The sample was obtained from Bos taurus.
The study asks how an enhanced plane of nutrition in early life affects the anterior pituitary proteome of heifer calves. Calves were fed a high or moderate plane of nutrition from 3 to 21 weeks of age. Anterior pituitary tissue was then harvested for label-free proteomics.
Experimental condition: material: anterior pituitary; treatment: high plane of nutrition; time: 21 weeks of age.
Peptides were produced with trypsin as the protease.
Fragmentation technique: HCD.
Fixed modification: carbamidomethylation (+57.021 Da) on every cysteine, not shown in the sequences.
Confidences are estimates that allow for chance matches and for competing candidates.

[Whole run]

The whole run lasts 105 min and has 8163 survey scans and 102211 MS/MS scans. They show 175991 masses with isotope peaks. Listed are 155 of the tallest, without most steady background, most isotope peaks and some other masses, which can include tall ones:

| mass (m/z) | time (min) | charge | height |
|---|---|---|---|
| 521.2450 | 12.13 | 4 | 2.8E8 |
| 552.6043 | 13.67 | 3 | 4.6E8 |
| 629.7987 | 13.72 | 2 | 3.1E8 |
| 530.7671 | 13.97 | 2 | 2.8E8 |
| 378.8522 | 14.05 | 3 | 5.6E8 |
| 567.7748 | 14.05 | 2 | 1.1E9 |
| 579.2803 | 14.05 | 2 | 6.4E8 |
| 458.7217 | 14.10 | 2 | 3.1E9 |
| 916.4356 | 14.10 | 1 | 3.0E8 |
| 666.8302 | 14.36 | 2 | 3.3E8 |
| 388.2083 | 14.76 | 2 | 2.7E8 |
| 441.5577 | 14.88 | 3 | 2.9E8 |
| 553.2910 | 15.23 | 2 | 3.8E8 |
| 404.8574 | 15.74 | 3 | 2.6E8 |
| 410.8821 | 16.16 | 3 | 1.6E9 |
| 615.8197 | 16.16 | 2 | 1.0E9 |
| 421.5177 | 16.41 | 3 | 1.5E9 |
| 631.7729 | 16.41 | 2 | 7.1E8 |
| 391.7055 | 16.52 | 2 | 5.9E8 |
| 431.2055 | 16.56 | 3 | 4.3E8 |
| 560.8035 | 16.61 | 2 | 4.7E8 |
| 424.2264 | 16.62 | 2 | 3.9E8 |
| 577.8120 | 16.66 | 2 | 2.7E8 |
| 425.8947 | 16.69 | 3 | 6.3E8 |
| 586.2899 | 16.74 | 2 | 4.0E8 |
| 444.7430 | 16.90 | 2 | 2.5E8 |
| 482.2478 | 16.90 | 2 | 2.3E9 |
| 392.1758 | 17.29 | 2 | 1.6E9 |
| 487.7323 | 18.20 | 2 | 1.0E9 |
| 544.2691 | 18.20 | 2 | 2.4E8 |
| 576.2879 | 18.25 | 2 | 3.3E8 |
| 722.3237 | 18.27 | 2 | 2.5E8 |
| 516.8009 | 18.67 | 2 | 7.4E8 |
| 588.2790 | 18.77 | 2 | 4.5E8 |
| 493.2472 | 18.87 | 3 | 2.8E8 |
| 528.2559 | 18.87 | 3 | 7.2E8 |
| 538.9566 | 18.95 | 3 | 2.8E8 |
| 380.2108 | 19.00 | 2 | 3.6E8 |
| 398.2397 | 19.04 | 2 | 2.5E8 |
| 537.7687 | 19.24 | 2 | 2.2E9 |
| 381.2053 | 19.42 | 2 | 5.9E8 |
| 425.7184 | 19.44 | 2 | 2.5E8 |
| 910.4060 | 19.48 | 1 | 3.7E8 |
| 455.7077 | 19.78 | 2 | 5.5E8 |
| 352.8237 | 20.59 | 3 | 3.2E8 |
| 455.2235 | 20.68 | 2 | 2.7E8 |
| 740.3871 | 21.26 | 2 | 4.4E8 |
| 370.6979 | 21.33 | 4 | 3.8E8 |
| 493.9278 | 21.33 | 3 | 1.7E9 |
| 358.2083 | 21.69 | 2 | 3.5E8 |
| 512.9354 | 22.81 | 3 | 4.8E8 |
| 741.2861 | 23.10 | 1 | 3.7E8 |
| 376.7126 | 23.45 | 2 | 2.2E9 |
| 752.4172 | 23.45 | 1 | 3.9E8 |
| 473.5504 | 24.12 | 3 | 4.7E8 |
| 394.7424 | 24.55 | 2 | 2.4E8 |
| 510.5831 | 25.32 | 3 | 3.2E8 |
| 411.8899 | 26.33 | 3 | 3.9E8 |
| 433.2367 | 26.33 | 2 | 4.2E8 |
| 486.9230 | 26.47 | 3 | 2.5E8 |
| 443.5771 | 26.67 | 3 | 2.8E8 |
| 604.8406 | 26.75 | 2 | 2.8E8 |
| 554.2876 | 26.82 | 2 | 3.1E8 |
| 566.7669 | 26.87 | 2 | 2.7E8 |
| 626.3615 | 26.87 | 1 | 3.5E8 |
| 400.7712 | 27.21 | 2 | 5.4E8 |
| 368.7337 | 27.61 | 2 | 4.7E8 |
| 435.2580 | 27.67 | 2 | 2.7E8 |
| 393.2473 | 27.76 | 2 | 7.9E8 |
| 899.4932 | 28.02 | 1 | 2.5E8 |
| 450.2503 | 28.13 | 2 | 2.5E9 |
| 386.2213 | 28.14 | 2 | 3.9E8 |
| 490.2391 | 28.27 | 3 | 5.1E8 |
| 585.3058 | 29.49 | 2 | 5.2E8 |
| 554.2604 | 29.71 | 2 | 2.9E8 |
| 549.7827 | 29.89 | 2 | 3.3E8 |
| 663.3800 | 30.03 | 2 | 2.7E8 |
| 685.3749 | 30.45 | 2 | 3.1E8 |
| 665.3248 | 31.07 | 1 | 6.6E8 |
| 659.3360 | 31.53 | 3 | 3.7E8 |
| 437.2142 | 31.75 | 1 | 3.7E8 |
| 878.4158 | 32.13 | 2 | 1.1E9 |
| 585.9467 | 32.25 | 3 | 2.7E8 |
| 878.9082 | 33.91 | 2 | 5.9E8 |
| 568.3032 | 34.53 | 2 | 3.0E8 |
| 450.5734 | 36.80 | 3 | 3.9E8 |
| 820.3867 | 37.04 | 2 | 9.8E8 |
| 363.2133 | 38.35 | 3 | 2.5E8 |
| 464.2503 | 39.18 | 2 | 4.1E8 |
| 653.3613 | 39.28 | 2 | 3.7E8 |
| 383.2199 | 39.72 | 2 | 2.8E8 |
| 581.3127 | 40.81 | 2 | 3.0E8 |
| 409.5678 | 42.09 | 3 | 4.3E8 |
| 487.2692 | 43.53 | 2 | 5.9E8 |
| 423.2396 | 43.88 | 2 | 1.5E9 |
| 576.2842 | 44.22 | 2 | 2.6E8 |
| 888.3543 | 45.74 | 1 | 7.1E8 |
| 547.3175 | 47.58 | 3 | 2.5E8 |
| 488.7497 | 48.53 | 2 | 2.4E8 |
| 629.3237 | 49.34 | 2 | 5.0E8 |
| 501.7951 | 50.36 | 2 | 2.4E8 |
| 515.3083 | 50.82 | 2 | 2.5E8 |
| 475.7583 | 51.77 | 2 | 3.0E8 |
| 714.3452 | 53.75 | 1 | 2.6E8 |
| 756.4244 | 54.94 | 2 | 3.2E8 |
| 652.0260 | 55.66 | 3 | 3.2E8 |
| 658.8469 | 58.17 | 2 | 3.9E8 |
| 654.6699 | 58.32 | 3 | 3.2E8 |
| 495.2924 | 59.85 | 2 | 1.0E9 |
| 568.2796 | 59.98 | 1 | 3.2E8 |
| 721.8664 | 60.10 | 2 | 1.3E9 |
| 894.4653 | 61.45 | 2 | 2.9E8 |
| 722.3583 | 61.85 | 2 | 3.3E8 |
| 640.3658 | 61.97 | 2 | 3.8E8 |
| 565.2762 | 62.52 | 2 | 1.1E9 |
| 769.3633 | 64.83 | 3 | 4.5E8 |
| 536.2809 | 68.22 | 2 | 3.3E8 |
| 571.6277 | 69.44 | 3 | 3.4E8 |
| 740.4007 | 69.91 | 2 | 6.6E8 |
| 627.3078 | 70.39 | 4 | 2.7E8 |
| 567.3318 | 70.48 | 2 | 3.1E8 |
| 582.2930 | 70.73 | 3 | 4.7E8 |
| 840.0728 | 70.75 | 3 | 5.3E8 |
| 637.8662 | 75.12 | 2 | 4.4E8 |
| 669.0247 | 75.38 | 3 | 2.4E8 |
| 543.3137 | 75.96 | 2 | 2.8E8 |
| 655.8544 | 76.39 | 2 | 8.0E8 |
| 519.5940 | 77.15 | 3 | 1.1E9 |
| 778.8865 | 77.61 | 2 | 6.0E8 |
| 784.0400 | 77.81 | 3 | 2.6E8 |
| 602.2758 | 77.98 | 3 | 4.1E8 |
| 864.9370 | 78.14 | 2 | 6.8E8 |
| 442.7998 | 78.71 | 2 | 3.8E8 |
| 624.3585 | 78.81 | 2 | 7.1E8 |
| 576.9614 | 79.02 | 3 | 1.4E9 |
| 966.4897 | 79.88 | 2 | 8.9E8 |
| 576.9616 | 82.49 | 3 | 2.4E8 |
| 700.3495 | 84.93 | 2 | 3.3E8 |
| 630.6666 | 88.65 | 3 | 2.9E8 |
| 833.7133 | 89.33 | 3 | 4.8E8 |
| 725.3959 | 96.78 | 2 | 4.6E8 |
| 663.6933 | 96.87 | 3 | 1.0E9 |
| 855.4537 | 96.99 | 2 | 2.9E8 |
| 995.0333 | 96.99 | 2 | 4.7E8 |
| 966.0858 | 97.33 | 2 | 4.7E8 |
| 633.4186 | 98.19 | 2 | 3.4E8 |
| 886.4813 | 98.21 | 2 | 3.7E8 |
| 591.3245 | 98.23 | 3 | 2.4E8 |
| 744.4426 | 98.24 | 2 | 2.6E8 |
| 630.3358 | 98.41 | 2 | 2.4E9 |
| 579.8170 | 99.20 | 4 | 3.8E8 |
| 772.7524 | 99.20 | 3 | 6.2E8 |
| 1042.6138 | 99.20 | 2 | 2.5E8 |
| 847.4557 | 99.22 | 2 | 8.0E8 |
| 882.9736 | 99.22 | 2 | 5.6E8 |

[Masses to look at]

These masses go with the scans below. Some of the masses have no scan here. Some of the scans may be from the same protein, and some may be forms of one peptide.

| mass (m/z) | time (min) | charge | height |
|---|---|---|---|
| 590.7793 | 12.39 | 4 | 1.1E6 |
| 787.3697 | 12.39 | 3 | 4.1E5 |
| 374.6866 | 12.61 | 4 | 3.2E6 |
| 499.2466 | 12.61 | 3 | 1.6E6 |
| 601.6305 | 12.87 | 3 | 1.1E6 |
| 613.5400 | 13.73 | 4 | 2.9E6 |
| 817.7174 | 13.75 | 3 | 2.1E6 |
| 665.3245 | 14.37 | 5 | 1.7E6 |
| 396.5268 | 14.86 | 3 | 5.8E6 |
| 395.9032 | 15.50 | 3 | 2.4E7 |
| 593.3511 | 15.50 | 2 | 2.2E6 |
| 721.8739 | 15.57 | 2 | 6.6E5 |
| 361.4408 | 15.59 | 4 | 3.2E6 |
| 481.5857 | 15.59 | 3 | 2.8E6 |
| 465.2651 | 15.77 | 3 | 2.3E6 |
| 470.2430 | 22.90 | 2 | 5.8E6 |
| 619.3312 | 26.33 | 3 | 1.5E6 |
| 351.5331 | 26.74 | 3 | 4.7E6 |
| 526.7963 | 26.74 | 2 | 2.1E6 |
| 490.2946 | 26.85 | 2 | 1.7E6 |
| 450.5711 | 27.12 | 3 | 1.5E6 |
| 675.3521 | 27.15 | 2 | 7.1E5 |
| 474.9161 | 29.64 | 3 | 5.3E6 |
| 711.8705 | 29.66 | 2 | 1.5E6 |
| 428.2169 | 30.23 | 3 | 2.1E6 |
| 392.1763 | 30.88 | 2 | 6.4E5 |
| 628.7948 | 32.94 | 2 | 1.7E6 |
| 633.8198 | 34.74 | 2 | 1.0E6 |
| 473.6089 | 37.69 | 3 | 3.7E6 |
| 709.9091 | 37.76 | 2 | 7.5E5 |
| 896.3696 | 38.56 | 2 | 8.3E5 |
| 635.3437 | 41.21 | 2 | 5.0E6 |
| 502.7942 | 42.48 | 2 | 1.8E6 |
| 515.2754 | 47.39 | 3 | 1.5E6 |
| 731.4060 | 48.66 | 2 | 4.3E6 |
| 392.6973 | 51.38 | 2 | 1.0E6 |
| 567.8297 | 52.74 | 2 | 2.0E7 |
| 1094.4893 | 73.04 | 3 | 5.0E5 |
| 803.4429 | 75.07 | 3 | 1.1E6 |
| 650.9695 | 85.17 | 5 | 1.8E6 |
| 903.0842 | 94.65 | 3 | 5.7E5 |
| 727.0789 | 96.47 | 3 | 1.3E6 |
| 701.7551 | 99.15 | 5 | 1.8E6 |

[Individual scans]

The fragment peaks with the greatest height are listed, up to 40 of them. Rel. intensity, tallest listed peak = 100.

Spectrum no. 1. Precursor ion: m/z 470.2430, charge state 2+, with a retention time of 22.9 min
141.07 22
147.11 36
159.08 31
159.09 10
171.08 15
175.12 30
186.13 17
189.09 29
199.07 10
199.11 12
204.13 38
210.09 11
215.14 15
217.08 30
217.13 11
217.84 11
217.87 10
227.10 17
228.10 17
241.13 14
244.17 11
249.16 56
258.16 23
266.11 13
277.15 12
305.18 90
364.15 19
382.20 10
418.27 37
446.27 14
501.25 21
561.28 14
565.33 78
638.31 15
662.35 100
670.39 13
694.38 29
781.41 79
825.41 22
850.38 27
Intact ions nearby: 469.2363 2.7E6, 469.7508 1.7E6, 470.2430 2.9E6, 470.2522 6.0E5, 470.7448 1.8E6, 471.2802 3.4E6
Best match: GTSEFITGK
How sure: high
Protein: von Willebrand factor A domain-containing protein 5A (VWA5A, F1N0E6)
Annotated peaks:
- 141.07: b2-H2O
- 147.11: y1
- 159.08: b2
- 171.08: int(TS-H2O)
- 189.09: int(TS)
- 199.07: int(SE-H2O)
- 204.13: y2
- 215.14: int(IT)
- 217.08: int(SE)
- 228.10: b3-H2O
- 305.18: y3
- 364.15: int(SEF)
- 382.20: y7-H2O^2
- 418.27: y4
- 565.33: y5
- 694.38: y6
- 781.41: y7

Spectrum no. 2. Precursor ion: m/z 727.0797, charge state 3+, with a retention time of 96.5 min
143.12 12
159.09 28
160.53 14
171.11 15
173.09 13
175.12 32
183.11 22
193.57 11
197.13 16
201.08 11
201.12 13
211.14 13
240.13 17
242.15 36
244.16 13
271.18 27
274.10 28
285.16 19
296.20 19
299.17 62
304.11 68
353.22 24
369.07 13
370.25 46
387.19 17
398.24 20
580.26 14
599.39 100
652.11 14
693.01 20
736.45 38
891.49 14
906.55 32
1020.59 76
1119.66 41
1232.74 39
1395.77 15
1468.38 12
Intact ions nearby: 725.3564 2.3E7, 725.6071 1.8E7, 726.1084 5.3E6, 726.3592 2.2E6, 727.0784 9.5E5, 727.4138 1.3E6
Best match: GALGVGDTLYLVNGLHPLTLR
How sure: high
Protein: Polynucleotide kinase 3'-phosphatase (PNKP, F1N3Q9)
Annotated peaks:
- 143.12: int(LG-CO)
- 171.11: int(LG)
- 175.12: y1
- 211.14: int(PL)
- 242.15: b3
- 271.18: y2-NH3
- 274.10: int(GDT)
- 285.16: int(NGL)
- 299.17: b4
- 370.25: a5
- 387.19: int(GDTL)
- 398.24: b5
- 599.39: y5
- 736.45: y6
- 891.49: y16^2
- 906.55: y8
- 1020.59: y9
- 1119.66: y10
- 1232.74: y11

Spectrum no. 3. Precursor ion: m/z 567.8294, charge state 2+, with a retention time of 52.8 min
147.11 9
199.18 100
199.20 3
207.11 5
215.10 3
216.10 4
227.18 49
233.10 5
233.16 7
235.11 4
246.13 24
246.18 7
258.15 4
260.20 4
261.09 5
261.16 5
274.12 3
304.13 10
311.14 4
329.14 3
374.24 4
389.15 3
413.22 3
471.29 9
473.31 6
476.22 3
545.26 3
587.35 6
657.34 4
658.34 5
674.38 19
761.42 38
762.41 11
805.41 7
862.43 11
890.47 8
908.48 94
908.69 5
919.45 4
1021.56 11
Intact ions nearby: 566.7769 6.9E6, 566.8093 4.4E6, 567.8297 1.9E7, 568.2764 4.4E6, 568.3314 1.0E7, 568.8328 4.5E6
Best match: ILFSSNGGIVK
How sure: high
Protein: Polypyrimidine tract-binding protein 1 (PTBP1, Q8WN55)
Annotated peaks:
- 147.11: y1
- 199.18: a2
- 207.11: int(FS-CO)
- 227.18: b2
- 233.16: int(LF-CO)
- 235.11: int(FS)
- 246.18: y2
- 261.16: int(LF)
- 374.24: b3
- 473.31: y5
- 587.35: y6
- 674.38: y7
- 761.42: y8
- 890.47: y9-H2O
- 908.48: y9
- 1021.56: y10

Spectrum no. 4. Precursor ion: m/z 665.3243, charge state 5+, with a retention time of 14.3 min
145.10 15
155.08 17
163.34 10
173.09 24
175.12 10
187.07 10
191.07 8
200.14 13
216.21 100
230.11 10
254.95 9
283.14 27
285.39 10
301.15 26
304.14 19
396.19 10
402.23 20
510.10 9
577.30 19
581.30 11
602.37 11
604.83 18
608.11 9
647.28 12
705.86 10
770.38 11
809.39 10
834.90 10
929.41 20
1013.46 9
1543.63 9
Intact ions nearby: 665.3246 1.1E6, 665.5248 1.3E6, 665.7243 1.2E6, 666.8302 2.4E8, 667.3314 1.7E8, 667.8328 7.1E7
Best match: ATQVGEKPAKDESANQEESDARVPAHSESVR
How sure: fairly high
Protein: Vasodilator-stimulated phosphoprotein (VASP, Q2TA49)
Annotated peaks:
- 145.10: a2
- 155.08: b2-H2O
- 173.09: b2
- 175.12: y1
- 283.14: b3-H2O
- 301.15: b3
- 577.30: y5
- 604.83: y11^2
- 705.86: y13^2
- 770.38: y14^2
- 834.90: y15^2

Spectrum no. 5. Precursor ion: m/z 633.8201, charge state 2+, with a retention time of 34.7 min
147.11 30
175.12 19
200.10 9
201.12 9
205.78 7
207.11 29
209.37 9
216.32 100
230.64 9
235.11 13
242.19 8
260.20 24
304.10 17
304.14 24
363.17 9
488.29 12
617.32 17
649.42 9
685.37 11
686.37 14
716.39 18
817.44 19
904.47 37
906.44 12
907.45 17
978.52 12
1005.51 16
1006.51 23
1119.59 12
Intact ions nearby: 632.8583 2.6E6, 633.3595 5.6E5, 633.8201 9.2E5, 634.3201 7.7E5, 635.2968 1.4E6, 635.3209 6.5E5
Best match: YAQSTVEEALR
How sure: high
Protein: von Willebrand factor A domain-containing protein 5A (VWA5A, F1N0E6)
Annotated peaks:
- 175.12: y1
- 207.11: a2
- 235.11: b2
- 363.17: b3
- 488.29: y4
- 617.32: y5
- 716.39: y6
- 817.44: y7
- 904.47: y8

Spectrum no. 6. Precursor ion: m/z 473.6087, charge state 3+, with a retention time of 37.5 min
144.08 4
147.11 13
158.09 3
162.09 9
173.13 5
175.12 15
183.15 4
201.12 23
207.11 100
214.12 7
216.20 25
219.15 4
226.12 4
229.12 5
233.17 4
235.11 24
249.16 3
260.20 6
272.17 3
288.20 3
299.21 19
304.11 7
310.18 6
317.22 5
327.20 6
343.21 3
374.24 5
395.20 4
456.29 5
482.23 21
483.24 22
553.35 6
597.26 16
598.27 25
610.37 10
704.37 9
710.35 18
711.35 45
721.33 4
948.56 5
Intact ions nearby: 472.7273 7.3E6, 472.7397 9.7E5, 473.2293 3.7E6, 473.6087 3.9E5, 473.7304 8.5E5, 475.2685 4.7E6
Best match: DLNKPIQGPLAPR
How sure: high
Protein: von Willebrand factor A domain-containing protein 5A (VWA5A, F1N0E6)
Annotated peaks:
- 158.09: y1-NH3
- 175.12: y1
- 201.12: a2
- 229.12: b2
- 272.17: y2
- 343.21: y3
- 456.29: y4
- 553.35: y5
- 610.37: y6
- 948.56: y9
Likely co-fragmented peptide: SFLDSGYR (2+), giving b2 235.11, y3 395.20, y4 482.23, y5 597.26, y6 710.35

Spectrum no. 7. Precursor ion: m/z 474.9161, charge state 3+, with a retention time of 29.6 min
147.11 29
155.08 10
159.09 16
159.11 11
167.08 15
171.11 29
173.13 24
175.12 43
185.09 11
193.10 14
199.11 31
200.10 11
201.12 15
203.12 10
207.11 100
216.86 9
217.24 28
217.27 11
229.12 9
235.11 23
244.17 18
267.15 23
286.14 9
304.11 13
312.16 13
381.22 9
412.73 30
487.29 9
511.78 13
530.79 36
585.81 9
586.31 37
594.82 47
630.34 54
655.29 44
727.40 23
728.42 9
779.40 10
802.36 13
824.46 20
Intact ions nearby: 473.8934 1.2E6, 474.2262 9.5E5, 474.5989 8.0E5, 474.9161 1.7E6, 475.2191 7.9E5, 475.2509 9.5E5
Best match: YAQSTVEEALRR
How sure: fairly high
Protein: von Willebrand factor A domain-containing protein 5A (VWA5A, F1N0E6)
Annotated peaks:
- 175.12: y1
- 207.11: a2
- 235.11: b2
- 530.79: y9^2
- 585.81: y10-H2O^2
- 586.31: y10-NH3^2
- 594.82: y10^2
- 630.34: y11^2

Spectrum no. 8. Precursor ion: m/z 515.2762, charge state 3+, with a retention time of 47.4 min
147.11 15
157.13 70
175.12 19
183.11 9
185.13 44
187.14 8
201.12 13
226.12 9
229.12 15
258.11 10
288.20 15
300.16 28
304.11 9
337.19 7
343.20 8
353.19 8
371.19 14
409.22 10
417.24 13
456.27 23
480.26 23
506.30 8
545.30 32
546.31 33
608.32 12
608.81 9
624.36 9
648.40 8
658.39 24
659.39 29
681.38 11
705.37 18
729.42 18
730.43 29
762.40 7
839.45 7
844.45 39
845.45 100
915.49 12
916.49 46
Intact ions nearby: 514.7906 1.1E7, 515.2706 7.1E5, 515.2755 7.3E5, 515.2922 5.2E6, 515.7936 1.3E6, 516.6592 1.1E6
Best match: RWLPAGTGPQAFSR
How sure: high
Protein: Vasodilator-stimulated phosphoprotein (VASP, Q2TA49)
Annotated peaks:
- 175.12: y1
- 353.19: y6^2
- 409.22: y3
- 456.27: b3
- 480.26: y4
- 608.32: y5
- 624.36: b5
- 681.38: b6
- 705.37: y6
- 762.40: y7
- 839.45: b8
Likely co-fragmented peptide: LADALQELR (2+), giving b2 185.13, y2 288.20, b3 300.16, b4 371.19, y3 417.24, y4 545.30, y5 658.39, y6 729.42, y7 844.45, y8 915.49

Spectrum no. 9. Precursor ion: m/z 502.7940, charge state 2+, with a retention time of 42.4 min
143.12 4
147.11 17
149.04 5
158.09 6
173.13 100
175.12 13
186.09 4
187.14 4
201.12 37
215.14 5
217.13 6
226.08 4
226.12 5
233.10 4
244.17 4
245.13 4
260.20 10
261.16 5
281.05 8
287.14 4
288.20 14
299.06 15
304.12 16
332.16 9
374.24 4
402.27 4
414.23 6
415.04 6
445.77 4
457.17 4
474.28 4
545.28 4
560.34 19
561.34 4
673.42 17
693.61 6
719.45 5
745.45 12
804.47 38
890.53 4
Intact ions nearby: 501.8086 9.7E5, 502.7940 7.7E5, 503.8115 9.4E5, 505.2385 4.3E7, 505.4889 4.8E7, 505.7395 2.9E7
Best match: TVMLGTAAIK
How sure: high
Protein: Ras-related protein Rab-25 (RAB25, Q58DW6)
Annotated peaks:
- 147.11: y1
- 173.13: a2
- 201.12: b2
- 217.13: int(ML-CO)
- 245.13: int(ML)
- 260.20: y2
- 332.16: b3
- 402.27: y4
- 560.34: y6
- 673.42: y7
- 804.47: y8

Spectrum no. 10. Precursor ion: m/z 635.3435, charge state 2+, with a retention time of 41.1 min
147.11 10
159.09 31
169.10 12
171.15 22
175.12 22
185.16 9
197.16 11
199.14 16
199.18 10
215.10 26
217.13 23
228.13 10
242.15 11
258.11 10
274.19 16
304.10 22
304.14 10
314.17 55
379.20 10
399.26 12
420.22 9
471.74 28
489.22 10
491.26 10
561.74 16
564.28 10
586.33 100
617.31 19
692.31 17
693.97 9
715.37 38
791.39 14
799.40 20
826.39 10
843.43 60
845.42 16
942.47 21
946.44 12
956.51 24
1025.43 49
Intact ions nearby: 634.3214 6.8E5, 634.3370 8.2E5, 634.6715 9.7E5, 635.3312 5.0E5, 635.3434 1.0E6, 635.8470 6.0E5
Best match: VDVIQEPGLSGR
How sure: high
Protein: TMX4 protein (TMX4, A6H732)
Annotated peaks:
- 175.12: y1
- 215.10: b2
- 314.17: b3
- 586.33: y6
- 715.37: y7
- 826.39: y8-NH3
- 843.43: y8
- 956.51: y9

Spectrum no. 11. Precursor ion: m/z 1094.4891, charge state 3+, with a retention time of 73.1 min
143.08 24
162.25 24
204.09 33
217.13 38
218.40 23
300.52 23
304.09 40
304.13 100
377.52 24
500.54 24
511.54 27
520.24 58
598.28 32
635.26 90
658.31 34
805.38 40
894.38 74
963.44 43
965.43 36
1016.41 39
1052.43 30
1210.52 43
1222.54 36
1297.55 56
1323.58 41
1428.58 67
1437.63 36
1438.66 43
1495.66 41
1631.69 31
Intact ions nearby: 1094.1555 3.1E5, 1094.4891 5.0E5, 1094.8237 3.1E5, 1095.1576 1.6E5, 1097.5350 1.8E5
Best match: RGSDELFSACVTNGPFIMSGTSASTAN[+0.9840]GNDSK selected as M+2
How sure: fairly high
Protein: Polypyrimidine tract-binding protein 1 (PTBP1, Q8WN55)
Annotated peaks:
- 520.24: y5
- 635.26: y6
- 658.31: b6
- 805.38: b7
- 894.38: y9
- 963.44: b9
- 965.43: y10
- 1052.43: y11
- 1210.52: y13
- 1222.54: b11
- 1297.55: y14
- 1323.58: b12
- 1428.58: y15
- 1437.63: b13

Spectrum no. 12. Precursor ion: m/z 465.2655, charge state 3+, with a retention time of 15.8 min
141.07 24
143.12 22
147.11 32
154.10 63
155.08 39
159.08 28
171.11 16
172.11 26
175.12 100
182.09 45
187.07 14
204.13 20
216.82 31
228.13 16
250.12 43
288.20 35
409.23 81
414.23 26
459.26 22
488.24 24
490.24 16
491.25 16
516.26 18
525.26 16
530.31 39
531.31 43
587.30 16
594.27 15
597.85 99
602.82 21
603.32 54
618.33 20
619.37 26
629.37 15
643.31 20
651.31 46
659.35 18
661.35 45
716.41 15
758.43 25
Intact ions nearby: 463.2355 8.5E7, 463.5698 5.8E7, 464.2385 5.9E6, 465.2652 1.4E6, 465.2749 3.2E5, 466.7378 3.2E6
Best match: QAPPRQPPLPHR
How sure: fairly high
Protein: KH domain-containing, RNA-binding, signal transduction-associated protein 1 (KHDRBS1, Q29RQ2)
Annotated peaks:
- 172.11: a2
- 175.12: y1
- 182.09: b2-H2O
- 409.23: y3
- 414.23: y7-NH3^2
- 459.26: precursor-H2O^3
- 597.85: y10^2
- 619.37: y5
- 661.35: b6-NH3
- 716.41: y6

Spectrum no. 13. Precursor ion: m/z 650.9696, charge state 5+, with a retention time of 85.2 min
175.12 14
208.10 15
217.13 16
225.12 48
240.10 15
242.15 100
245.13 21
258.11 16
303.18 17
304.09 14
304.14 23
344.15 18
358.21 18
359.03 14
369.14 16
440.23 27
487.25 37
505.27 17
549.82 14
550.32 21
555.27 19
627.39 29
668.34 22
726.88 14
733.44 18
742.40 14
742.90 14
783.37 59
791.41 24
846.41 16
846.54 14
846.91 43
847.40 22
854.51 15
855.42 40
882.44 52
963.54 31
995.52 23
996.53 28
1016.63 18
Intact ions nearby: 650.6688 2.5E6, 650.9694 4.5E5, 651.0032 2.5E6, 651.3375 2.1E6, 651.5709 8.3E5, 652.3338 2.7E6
Best match: TPVHVAISNQHSVIIQLLISHPDIHLNVR
How sure: low
Protein: Rabankyrin-5 (ANKFY1, A0A3Q1MD15), if the peptide is right
Annotated peaks:
- 175.12: y1
- 303.18: b6^2
- 742.40: b14^2
- 742.90: b14^2 isotope
- 963.54: y8
Likely co-fragmented peptide: LQQELDDLLVDLDHQR (3+), giving b2 242.15, y3 440.23, y4 555.27, y5 668.34, y6 783.37, y7 882.44

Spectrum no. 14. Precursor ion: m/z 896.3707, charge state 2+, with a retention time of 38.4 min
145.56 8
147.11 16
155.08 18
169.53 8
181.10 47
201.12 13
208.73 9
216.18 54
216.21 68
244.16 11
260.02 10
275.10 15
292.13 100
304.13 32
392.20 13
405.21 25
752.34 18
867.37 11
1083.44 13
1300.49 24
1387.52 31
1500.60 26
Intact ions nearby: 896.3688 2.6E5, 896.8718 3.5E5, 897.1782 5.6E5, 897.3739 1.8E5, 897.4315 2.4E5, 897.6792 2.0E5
Best match: YQLSGCSEDSCLNMK
How sure: high
Protein: von Willebrand factor A domain-containing protein 5A (VWA5A, F1N0E6)
Annotated peaks:
- 147.11: y1
- 201.12: int(LS)
- 275.10: b2-NH3
- 292.13: b2
- 392.20: y3
- 405.21: b3
- 752.34: y6
- 867.37: y7
- 1083.44: y9
- 1300.49: y11
- 1387.52: y12
- 1500.60: y13

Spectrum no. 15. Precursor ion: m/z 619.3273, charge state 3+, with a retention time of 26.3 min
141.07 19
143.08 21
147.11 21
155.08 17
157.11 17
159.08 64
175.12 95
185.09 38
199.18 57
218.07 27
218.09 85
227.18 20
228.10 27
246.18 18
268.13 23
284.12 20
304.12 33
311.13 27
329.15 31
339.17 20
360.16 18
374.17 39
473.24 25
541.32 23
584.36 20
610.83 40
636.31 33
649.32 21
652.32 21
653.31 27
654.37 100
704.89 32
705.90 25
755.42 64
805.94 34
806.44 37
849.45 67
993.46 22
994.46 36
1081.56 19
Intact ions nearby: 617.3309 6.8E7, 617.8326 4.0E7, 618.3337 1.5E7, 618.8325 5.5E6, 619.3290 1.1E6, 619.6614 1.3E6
Best match: ASSTTTPEPIRKPWER
How sure: fairly high
Protein: Protein enabled homolog (ENAH, F1N214)
Annotated peaks:
- 141.07: b2-H2O
- 157.11: y1-H2O
- 159.08: b2
- 175.12: y1
- 228.10: b3-H2O
- 329.15: b4-H2O
- 541.32: y8^2
- 654.37: y10^2
- 704.89: y11^2
- 755.42: y12^2
- 805.94: y13^2
- 806.44: y13^2 isotope
- 849.45: y14^2

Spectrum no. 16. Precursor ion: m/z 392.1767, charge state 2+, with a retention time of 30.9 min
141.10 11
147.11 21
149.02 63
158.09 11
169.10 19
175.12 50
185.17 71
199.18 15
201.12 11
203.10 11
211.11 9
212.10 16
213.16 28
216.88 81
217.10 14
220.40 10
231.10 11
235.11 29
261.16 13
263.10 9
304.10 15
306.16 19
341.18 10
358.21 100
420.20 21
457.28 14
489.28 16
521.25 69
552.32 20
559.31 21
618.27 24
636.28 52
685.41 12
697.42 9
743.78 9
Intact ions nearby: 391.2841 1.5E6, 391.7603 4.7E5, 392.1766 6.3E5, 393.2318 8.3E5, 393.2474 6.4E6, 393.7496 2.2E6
Best match: no confident match

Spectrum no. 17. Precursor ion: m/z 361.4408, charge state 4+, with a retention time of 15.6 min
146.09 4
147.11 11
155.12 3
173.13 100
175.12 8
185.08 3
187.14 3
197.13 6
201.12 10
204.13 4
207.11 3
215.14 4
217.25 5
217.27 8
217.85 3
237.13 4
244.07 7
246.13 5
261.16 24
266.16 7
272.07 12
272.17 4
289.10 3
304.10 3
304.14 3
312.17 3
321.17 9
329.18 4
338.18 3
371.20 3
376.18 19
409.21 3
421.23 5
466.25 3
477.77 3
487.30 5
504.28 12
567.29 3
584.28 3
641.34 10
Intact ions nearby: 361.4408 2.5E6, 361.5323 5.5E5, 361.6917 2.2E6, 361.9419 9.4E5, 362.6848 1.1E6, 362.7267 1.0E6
Best match: SIQCLTVHKN[+0.9840]GGK
How sure: high
Protein: WD repeat-containing protein 1 (WDR1, Q2KJH4)
Annotated peaks:
- 147.11: y1
- 173.13: a2
- 187.14: int(LT-CO)
- 197.13: int(LT-H2O)
- 201.12: b2
- 204.13: y2
- 215.14: int(LT)
- 237.13: int(VH)
- 261.16: y3
- 266.16: int(HK)
- 289.10: int(QC)
- 321.17: y6^2
- 329.18: b3
- 338.18: int(TVH)
- 376.18: y4
- 421.23: y8^2
- 477.77: y9^2
- 504.28: y5
- 584.28: b5-H2O
- 641.34: y6

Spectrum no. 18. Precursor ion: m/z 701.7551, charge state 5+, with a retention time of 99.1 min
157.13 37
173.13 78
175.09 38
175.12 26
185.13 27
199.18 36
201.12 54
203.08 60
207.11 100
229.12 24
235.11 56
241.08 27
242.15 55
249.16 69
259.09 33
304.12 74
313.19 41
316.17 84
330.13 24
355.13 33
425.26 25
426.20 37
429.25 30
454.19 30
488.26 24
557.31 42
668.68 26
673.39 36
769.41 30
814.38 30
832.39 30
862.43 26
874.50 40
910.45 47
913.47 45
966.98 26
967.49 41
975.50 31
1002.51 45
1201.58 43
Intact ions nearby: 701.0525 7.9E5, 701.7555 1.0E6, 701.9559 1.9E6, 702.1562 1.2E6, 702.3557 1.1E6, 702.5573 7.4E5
Best match: MALIQMGSVEEAIQALIDLHNHDLGENHHLR
How sure: fairly high
Protein: Polypyrimidine tract-binding protein 1 (PTBP1, Q8WN55)
Annotated peaks:
- 175.09: a2
- 175.12: y1
- 203.08: b2
- 313.19: int(AIQ)
- 316.17: b3
- 330.13: int(EEA)
- 425.26: y3
- 429.25: b4
- 488.26: y8^2
- 557.31: b5
- 668.68: y17^3
- 814.38: b8-H2O
- 832.39: b8
- 862.43: y7
- 910.45: y15^2
- 913.47: b9-H2O
- 966.98: y16^2
- 967.49: y16^2 isotope
- 975.50: y8
- 1002.51: y17^2

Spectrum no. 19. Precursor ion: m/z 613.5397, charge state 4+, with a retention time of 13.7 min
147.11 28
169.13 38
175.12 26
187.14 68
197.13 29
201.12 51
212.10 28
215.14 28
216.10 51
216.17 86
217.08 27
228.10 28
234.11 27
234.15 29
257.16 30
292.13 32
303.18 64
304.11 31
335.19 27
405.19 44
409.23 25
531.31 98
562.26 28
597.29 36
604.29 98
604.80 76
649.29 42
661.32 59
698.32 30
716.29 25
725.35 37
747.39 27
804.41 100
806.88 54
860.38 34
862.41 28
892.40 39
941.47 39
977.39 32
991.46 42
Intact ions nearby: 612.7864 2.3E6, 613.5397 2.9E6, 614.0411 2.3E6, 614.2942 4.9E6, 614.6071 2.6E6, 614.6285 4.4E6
Best match: GSTIETEQKEDKNEDSEPVTSK
How sure: fairly high
Protein: Protein enabled homolog (ENAH, F1N214)
Annotated peaks:
- 147.11: y1
- 228.10: b3-H2O
- 234.15: y2
- 335.19: y3
- 531.31: y5
- 698.32: y18^3
- 747.39: y7
- 991.46: y9
Likely co-fragmented peptide: STSHTSDFNPNSGSDQR (3+), giving y1 175.12, y2 303.18, y5 562.26, y6 649.29, b7 716.29, y8 860.38, b9 977.39

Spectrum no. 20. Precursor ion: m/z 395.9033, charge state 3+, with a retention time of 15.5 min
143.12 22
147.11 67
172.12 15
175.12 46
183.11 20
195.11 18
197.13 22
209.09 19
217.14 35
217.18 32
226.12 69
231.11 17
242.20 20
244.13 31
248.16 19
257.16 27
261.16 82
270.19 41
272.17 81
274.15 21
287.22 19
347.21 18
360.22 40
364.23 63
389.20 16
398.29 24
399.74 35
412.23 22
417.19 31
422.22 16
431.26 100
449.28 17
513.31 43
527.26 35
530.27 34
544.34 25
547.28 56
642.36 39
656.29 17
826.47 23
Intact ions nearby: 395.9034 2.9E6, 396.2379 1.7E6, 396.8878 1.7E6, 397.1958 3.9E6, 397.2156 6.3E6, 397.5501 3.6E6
Best match: RLKDELAVNK
How sure: high
Protein: B-cell receptor-associated protein (BCAP31, Q5E9F1)
Annotated peaks:
- 147.11: y1
- 242.20: a2
- 244.13: y2-NH3
- 248.16: b4-H2O^2
- 257.16: b4^2
- 261.16: y2
- 270.19: b2
- 360.22: y3
- 398.29: b3
- 431.26: y4
- 513.31: b4
- 544.34: y5
- 642.36: b5
- 826.47: b7

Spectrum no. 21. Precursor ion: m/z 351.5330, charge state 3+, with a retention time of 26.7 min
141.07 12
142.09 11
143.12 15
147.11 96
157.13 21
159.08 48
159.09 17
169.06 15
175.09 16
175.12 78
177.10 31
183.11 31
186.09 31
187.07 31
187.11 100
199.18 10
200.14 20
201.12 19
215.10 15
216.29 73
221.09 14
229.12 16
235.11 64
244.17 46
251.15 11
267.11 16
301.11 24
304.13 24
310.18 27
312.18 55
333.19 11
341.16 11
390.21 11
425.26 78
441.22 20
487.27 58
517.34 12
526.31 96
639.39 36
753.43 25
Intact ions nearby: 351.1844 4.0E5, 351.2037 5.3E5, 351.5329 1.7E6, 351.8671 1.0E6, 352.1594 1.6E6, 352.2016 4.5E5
Best match: LDANLTIHR
How sure: high
Protein: von Willebrand factor A domain-containing protein 5A (VWA5A, F1N0E6)
Annotated peaks:
- 175.12: y1
- 201.12: a2
- 229.12: b2
- 301.11: int(DAN)
- 312.18: y2
- 425.26: y3
- 526.31: y4
- 639.39: y5
- 753.43: y6

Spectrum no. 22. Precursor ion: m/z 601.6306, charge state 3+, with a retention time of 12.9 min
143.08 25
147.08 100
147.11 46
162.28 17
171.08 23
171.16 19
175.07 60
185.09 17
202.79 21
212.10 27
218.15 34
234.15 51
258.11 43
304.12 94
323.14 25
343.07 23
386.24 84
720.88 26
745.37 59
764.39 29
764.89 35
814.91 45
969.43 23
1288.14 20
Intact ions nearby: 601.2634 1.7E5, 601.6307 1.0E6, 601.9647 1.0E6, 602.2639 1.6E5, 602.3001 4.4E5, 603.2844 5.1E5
Best match: SSTSTLESHKTEEPAAK
How sure: fairly high
Protein: tRNA (adenine(58)-N(1))-methyltransferase non-catalytic subunit TRM6 (TRMT6, Q2T9V5)
Annotated peaks:
- 143.08: int(AA)
- 147.08: a2
- 147.11: y1
- 175.07: b2
- 218.15: y2
- 258.11: b3-H2O
- 386.24: y4
- 720.88: y13^2
- 745.37: y7
- 764.39: y14^2
- 764.89: y14^2 isotope
- 814.91: y15^2

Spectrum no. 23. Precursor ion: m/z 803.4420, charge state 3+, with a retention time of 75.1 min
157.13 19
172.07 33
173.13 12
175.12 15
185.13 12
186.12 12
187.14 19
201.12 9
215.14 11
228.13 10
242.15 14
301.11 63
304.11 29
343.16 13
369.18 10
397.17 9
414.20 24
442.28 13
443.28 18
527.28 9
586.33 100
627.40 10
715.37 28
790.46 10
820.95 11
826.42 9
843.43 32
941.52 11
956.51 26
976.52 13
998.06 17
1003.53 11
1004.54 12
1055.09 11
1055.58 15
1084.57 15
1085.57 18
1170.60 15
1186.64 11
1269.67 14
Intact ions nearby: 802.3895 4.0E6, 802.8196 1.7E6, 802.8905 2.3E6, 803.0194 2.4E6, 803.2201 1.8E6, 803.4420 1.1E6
Relative to scan 10, the neutral mass is about 1138.63 Da heavier. Recurring here: scan 10's y1, y6, y7, y8 and y9.
Best match: NGEILQISVGKVDVIQEPGLSGR
How sure: high
Protein: TMX4 protein (TMX4, A6H732)
Annotated peaks:
- 172.07: b2
- 173.13: int(IS-CO)
- 175.12: y1
- 186.12: int(GK)
- 201.12: int(IS)
- 242.15: int(LQ)
- 301.11: b3
- 397.17: b4-NH3
- 414.20: b4
- 527.28: b5
- 586.33: y6
- 715.37: y7
- 820.95: y16^2
- 826.42: y8-NH3
- 843.43: y8
- 941.52: y18^2
- 956.51: y9
- 998.06: y19^2
- 1055.58: y10
- 1170.60: y11
- 1269.67: y12

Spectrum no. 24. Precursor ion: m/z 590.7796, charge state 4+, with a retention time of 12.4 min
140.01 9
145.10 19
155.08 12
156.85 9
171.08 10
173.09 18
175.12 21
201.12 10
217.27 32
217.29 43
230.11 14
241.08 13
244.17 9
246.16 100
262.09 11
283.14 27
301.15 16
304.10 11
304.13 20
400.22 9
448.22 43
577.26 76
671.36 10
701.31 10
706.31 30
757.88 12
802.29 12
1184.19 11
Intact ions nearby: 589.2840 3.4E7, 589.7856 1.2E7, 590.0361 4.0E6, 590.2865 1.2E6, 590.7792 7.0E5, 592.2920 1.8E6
Compared with scan 4, the neutral mass is about 962.50 Da lighter. Shared peaks include that scan's b2, b3 and y1.
Best match: ATQVGEKPAKDESANQEESDAR
How sure: fairly high
Protein: Vasodilator-stimulated phosphoprotein (VASP, Q2TA49)
Annotated peaks:
- 145.10: a2
- 155.08: b2-H2O
- 173.09: b2
- 175.12: y1
- 230.11: int(TQ)
- 246.16: y2
- 283.14: b3-H2O
- 301.15: b3
- 400.22: b4
- 448.22: y4
- 577.26: y5
- 706.31: y6

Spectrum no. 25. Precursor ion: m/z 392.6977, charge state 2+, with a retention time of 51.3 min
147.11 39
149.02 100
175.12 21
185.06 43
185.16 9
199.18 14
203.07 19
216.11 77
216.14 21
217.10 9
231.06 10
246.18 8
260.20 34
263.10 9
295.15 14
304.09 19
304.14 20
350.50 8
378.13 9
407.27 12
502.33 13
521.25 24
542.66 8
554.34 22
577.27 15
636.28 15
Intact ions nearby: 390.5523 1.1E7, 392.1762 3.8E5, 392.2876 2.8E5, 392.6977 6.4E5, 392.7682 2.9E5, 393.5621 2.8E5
Best match: unassigned

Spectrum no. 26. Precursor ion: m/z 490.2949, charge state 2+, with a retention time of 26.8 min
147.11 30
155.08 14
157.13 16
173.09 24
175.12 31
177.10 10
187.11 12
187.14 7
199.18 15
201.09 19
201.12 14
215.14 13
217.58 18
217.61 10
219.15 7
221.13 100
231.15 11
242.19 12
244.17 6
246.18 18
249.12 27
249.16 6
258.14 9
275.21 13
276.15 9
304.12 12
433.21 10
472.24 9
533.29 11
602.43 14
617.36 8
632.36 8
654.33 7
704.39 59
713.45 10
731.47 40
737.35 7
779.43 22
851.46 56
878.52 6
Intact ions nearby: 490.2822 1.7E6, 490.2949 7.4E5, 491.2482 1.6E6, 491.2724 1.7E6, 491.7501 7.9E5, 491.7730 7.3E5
Best match: TFETIIKK
How sure: high
Protein: Interferon-induced GTP-binding protein Mx1 (MX1, P79135)
Annotated peaks:
- 147.11: y1
- 221.13: a2
- 249.12: b2
- 275.21: y2
- 602.43: y5
- 713.45: y6-H2O
- 731.47: y6

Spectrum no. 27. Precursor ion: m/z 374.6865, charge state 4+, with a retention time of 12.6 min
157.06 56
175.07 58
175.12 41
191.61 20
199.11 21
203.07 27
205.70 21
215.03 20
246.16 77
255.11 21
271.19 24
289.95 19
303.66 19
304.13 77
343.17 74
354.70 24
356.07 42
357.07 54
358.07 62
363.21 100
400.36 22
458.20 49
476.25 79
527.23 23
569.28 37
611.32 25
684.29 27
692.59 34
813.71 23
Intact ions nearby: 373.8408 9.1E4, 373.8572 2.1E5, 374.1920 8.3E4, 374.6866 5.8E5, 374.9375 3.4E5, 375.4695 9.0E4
Best match: SDARDPEPPREAR
How sure: fairly high
Protein: TMX4 protein (TMX4, A6H732)
Annotated peaks:
- 175.07: a2
- 175.12: y1
- 203.07: b2
- 246.16: y2
- 343.17: int(DAR)
- 354.70: y6-NH3^2
- 363.21: y6^2
- 458.20: int(DARD)
- 476.25: y8^2
- 527.23: b5-H2O
- 611.32: y5-NH3

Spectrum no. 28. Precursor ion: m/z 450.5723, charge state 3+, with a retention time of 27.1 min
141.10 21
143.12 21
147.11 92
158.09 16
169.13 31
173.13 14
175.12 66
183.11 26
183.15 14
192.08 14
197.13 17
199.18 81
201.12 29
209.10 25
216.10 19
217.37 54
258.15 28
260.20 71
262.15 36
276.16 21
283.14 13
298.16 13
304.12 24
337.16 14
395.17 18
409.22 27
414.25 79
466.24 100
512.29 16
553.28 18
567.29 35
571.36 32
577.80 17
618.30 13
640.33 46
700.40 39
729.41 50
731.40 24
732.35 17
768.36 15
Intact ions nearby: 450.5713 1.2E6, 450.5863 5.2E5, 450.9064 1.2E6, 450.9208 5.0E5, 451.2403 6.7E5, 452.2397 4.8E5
Best match: KWVPAGGSTGFSR
How sure: high
Protein: Protein enabled homolog (ENAH, F1N214)
Annotated peaks:
- 158.09: b2^2
- 175.12: y1
- 262.15: y2
- 283.14: int(PAGG)
- 298.16: b2-NH3
- 409.22: y3
- 414.25: b3
- 466.24: y4
- 567.29: y5
- 768.36: y8

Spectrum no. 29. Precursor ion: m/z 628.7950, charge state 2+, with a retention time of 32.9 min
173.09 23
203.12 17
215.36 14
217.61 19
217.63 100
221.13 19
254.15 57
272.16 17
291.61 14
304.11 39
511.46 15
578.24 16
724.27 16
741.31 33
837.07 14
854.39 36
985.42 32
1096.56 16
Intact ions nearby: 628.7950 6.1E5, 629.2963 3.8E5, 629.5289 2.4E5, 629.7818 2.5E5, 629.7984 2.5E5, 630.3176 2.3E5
Best match: ATVMLYDDSNK
How sure: high
Protein: Vasodilator-stimulated phosphoprotein (VASP, Q2TA49)
Annotated peaks:
- 173.09: b2
- 254.15: b3-H2O
- 272.16: b3
- 578.24: y5
- 724.27: y6-NH3
- 741.31: y6
- 854.39: y7
- 985.42: y8

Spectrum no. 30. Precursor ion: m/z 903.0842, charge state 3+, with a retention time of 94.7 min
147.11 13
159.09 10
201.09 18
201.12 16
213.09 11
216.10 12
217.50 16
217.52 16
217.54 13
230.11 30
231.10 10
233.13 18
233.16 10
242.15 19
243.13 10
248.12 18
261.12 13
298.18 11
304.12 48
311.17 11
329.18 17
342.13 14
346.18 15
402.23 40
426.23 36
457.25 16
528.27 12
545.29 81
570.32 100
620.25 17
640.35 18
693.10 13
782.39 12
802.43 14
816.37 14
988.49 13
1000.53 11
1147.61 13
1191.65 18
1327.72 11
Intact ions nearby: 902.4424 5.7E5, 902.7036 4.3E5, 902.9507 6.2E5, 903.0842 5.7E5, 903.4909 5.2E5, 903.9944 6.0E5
Best match: no confident match

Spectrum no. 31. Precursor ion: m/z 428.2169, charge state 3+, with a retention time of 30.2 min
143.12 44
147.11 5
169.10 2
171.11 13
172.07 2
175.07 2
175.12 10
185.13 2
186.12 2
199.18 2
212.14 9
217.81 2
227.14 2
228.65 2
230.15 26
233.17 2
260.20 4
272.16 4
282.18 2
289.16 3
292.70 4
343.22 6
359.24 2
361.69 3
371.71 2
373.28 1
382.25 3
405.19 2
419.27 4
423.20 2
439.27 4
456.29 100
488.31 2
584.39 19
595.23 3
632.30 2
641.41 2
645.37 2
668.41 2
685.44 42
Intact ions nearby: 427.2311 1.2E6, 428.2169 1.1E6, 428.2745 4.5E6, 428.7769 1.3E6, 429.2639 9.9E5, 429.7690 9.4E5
Best match: KYMEENDLLK
How sure: fairly high
Protein: B-cell receptor-associated protein (BCAP31, Q5E9F1)
Annotated peaks:
- 147.11: y1
- 260.20: y2
- 373.28: y3
- 405.19: b3-H2O
- 423.20: b3
- 488.31: y4

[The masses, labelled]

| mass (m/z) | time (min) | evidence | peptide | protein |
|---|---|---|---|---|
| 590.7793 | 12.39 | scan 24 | ATQVGEKPAKDESANQEESDAR | VASP |
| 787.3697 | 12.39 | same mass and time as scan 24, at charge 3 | ATQVGEKPAKDESANQEESDAR | VASP |
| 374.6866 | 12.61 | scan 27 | SDARDPEPPREAR | TMX4 |
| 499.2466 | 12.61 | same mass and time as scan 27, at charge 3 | SDARDPEPPREAR | TMX4 |
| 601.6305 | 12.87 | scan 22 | SSTSTLESHKTEEPAAK | TRMT6 |
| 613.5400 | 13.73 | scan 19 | GSTIETEQKEDKNEDSEPVTSK | ENAH |
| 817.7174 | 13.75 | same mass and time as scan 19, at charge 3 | GSTIETEQKEDKNEDSEPVTSK | ENAH |
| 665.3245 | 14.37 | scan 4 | ATQVGEKPAKDESANQEESDARVPAHSESVR | VASP |
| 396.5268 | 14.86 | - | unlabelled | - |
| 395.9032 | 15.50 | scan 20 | RLKDELAVNK | BCAP31 |
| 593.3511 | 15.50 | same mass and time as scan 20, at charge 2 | RLKDELAVNK | BCAP31 |
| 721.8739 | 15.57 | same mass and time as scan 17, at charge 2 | SIQCLTVHKN[+0.9840]GGK | WDR1 |
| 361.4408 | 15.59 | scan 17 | SIQCLTVHKN[+0.9840]GGK | WDR1 |
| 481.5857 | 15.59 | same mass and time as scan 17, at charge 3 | SIQCLTVHKN[+0.9840]GGK | WDR1 |
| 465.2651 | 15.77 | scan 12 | QAPPRQPPLPHR | KHDRBS1 |
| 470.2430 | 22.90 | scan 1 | GTSEFITGK | VWA5A |
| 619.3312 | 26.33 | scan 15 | ASSTTTPEPIRKPWER | ENAH |
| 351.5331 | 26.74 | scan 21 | LDANLTIHR | VWA5A |
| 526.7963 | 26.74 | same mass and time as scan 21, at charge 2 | LDANLTIHR | VWA5A |
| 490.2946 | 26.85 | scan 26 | TFETIIKK | MX1 |
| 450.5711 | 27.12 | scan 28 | KWVPAGGSTGFSR | ENAH |
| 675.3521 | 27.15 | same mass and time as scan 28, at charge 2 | KWVPAGGSTGFSR | ENAH |
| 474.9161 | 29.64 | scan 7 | YAQSTVEEALRR | VWA5A |
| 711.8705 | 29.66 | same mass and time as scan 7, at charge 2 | YAQSTVEEALRR | VWA5A |
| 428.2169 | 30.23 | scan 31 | KYMEENDLLK | BCAP31 |
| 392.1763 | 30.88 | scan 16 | unlabelled | - |
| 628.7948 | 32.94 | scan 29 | ATVMLYDDSNK | VASP |
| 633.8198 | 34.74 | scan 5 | YAQSTVEEALR | VWA5A |
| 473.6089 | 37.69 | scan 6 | DLNKPIQGPLAPR | VWA5A |
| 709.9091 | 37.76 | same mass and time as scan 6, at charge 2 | DLNKPIQGPLAPR | VWA5A |
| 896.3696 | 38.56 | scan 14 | YQLSGCSEDSCLNMK | VWA5A |
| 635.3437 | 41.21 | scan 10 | VDVIQEPGLSGR | TMX4 |
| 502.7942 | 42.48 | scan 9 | TVMLGTAAIK | RAB25 |
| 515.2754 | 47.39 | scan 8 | RWLPAGTGPQAFSR | VASP |
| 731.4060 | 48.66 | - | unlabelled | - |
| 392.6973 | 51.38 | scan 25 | unlabelled | - |
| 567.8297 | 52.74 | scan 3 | ILFSSNGGIVK | PTBP1 |
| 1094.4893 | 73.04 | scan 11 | RGSDELFSACVTNGPFIMSGTSASTAN[+0.9840]GNDSK selected as M+2 | PTBP1 |
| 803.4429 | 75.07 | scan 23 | NGEILQISVGKVDVIQEPGLSGR | TMX4 |
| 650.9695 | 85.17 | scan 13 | TPVHVAISNQHSVIIQLLISHPDIHLNVR (uncertain) | ANKFY1, if the peptide is right |
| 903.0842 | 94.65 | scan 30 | unlabelled | - |
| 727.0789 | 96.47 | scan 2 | GALGVGDTLYLVNGLHPLTLR | PNKP |
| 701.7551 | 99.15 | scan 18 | MALIQMGSVEEAIQALIDLHNHDLGENHHLR | PTBP1 |

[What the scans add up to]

- Scans 1, 5, 6, 7, 14 and 21: 6 peptides of von Willebrand factor A domain-containing protein 5A (VWA5A, F1N0E6). These scans cover residues 153-167, 345-356, 439-447, 539-547 and 594-606 of its 785 residues.
- Scans 3, 11 and 18: 3 peptides of Polypyrimidine tract-binding protein 1 (PTBP1, Q8WN55). These scans cover residues 14-45, 498-508 and 519-549 of its 557 residues.
- Scans 4, 8, 24 and 29: 4 peptides of Vasodilator-stimulated phosphoprotein (VASP, Q2TA49). These scans cover residues 11-35 and 280-310 of its 383 residues.
- Scans 10, 23 and 27: 3 peptides of TMX4 protein (TMX4, A6H732). These scans cover residues 81-103 and 294-306 of its 348 residues.
- Scans 15, 19 and 28: 3 peptides of Protein enabled homolog (ENAH, F1N214). These scans cover residues 21-33 and 689-726 of its 797 residues.
- Scans 20 and 31: 2 peptides of B-cell receptor-associated protein (BCAP31, Q5E9F1). These scans cover residues 149-158 and 189-198 of its 245 residues.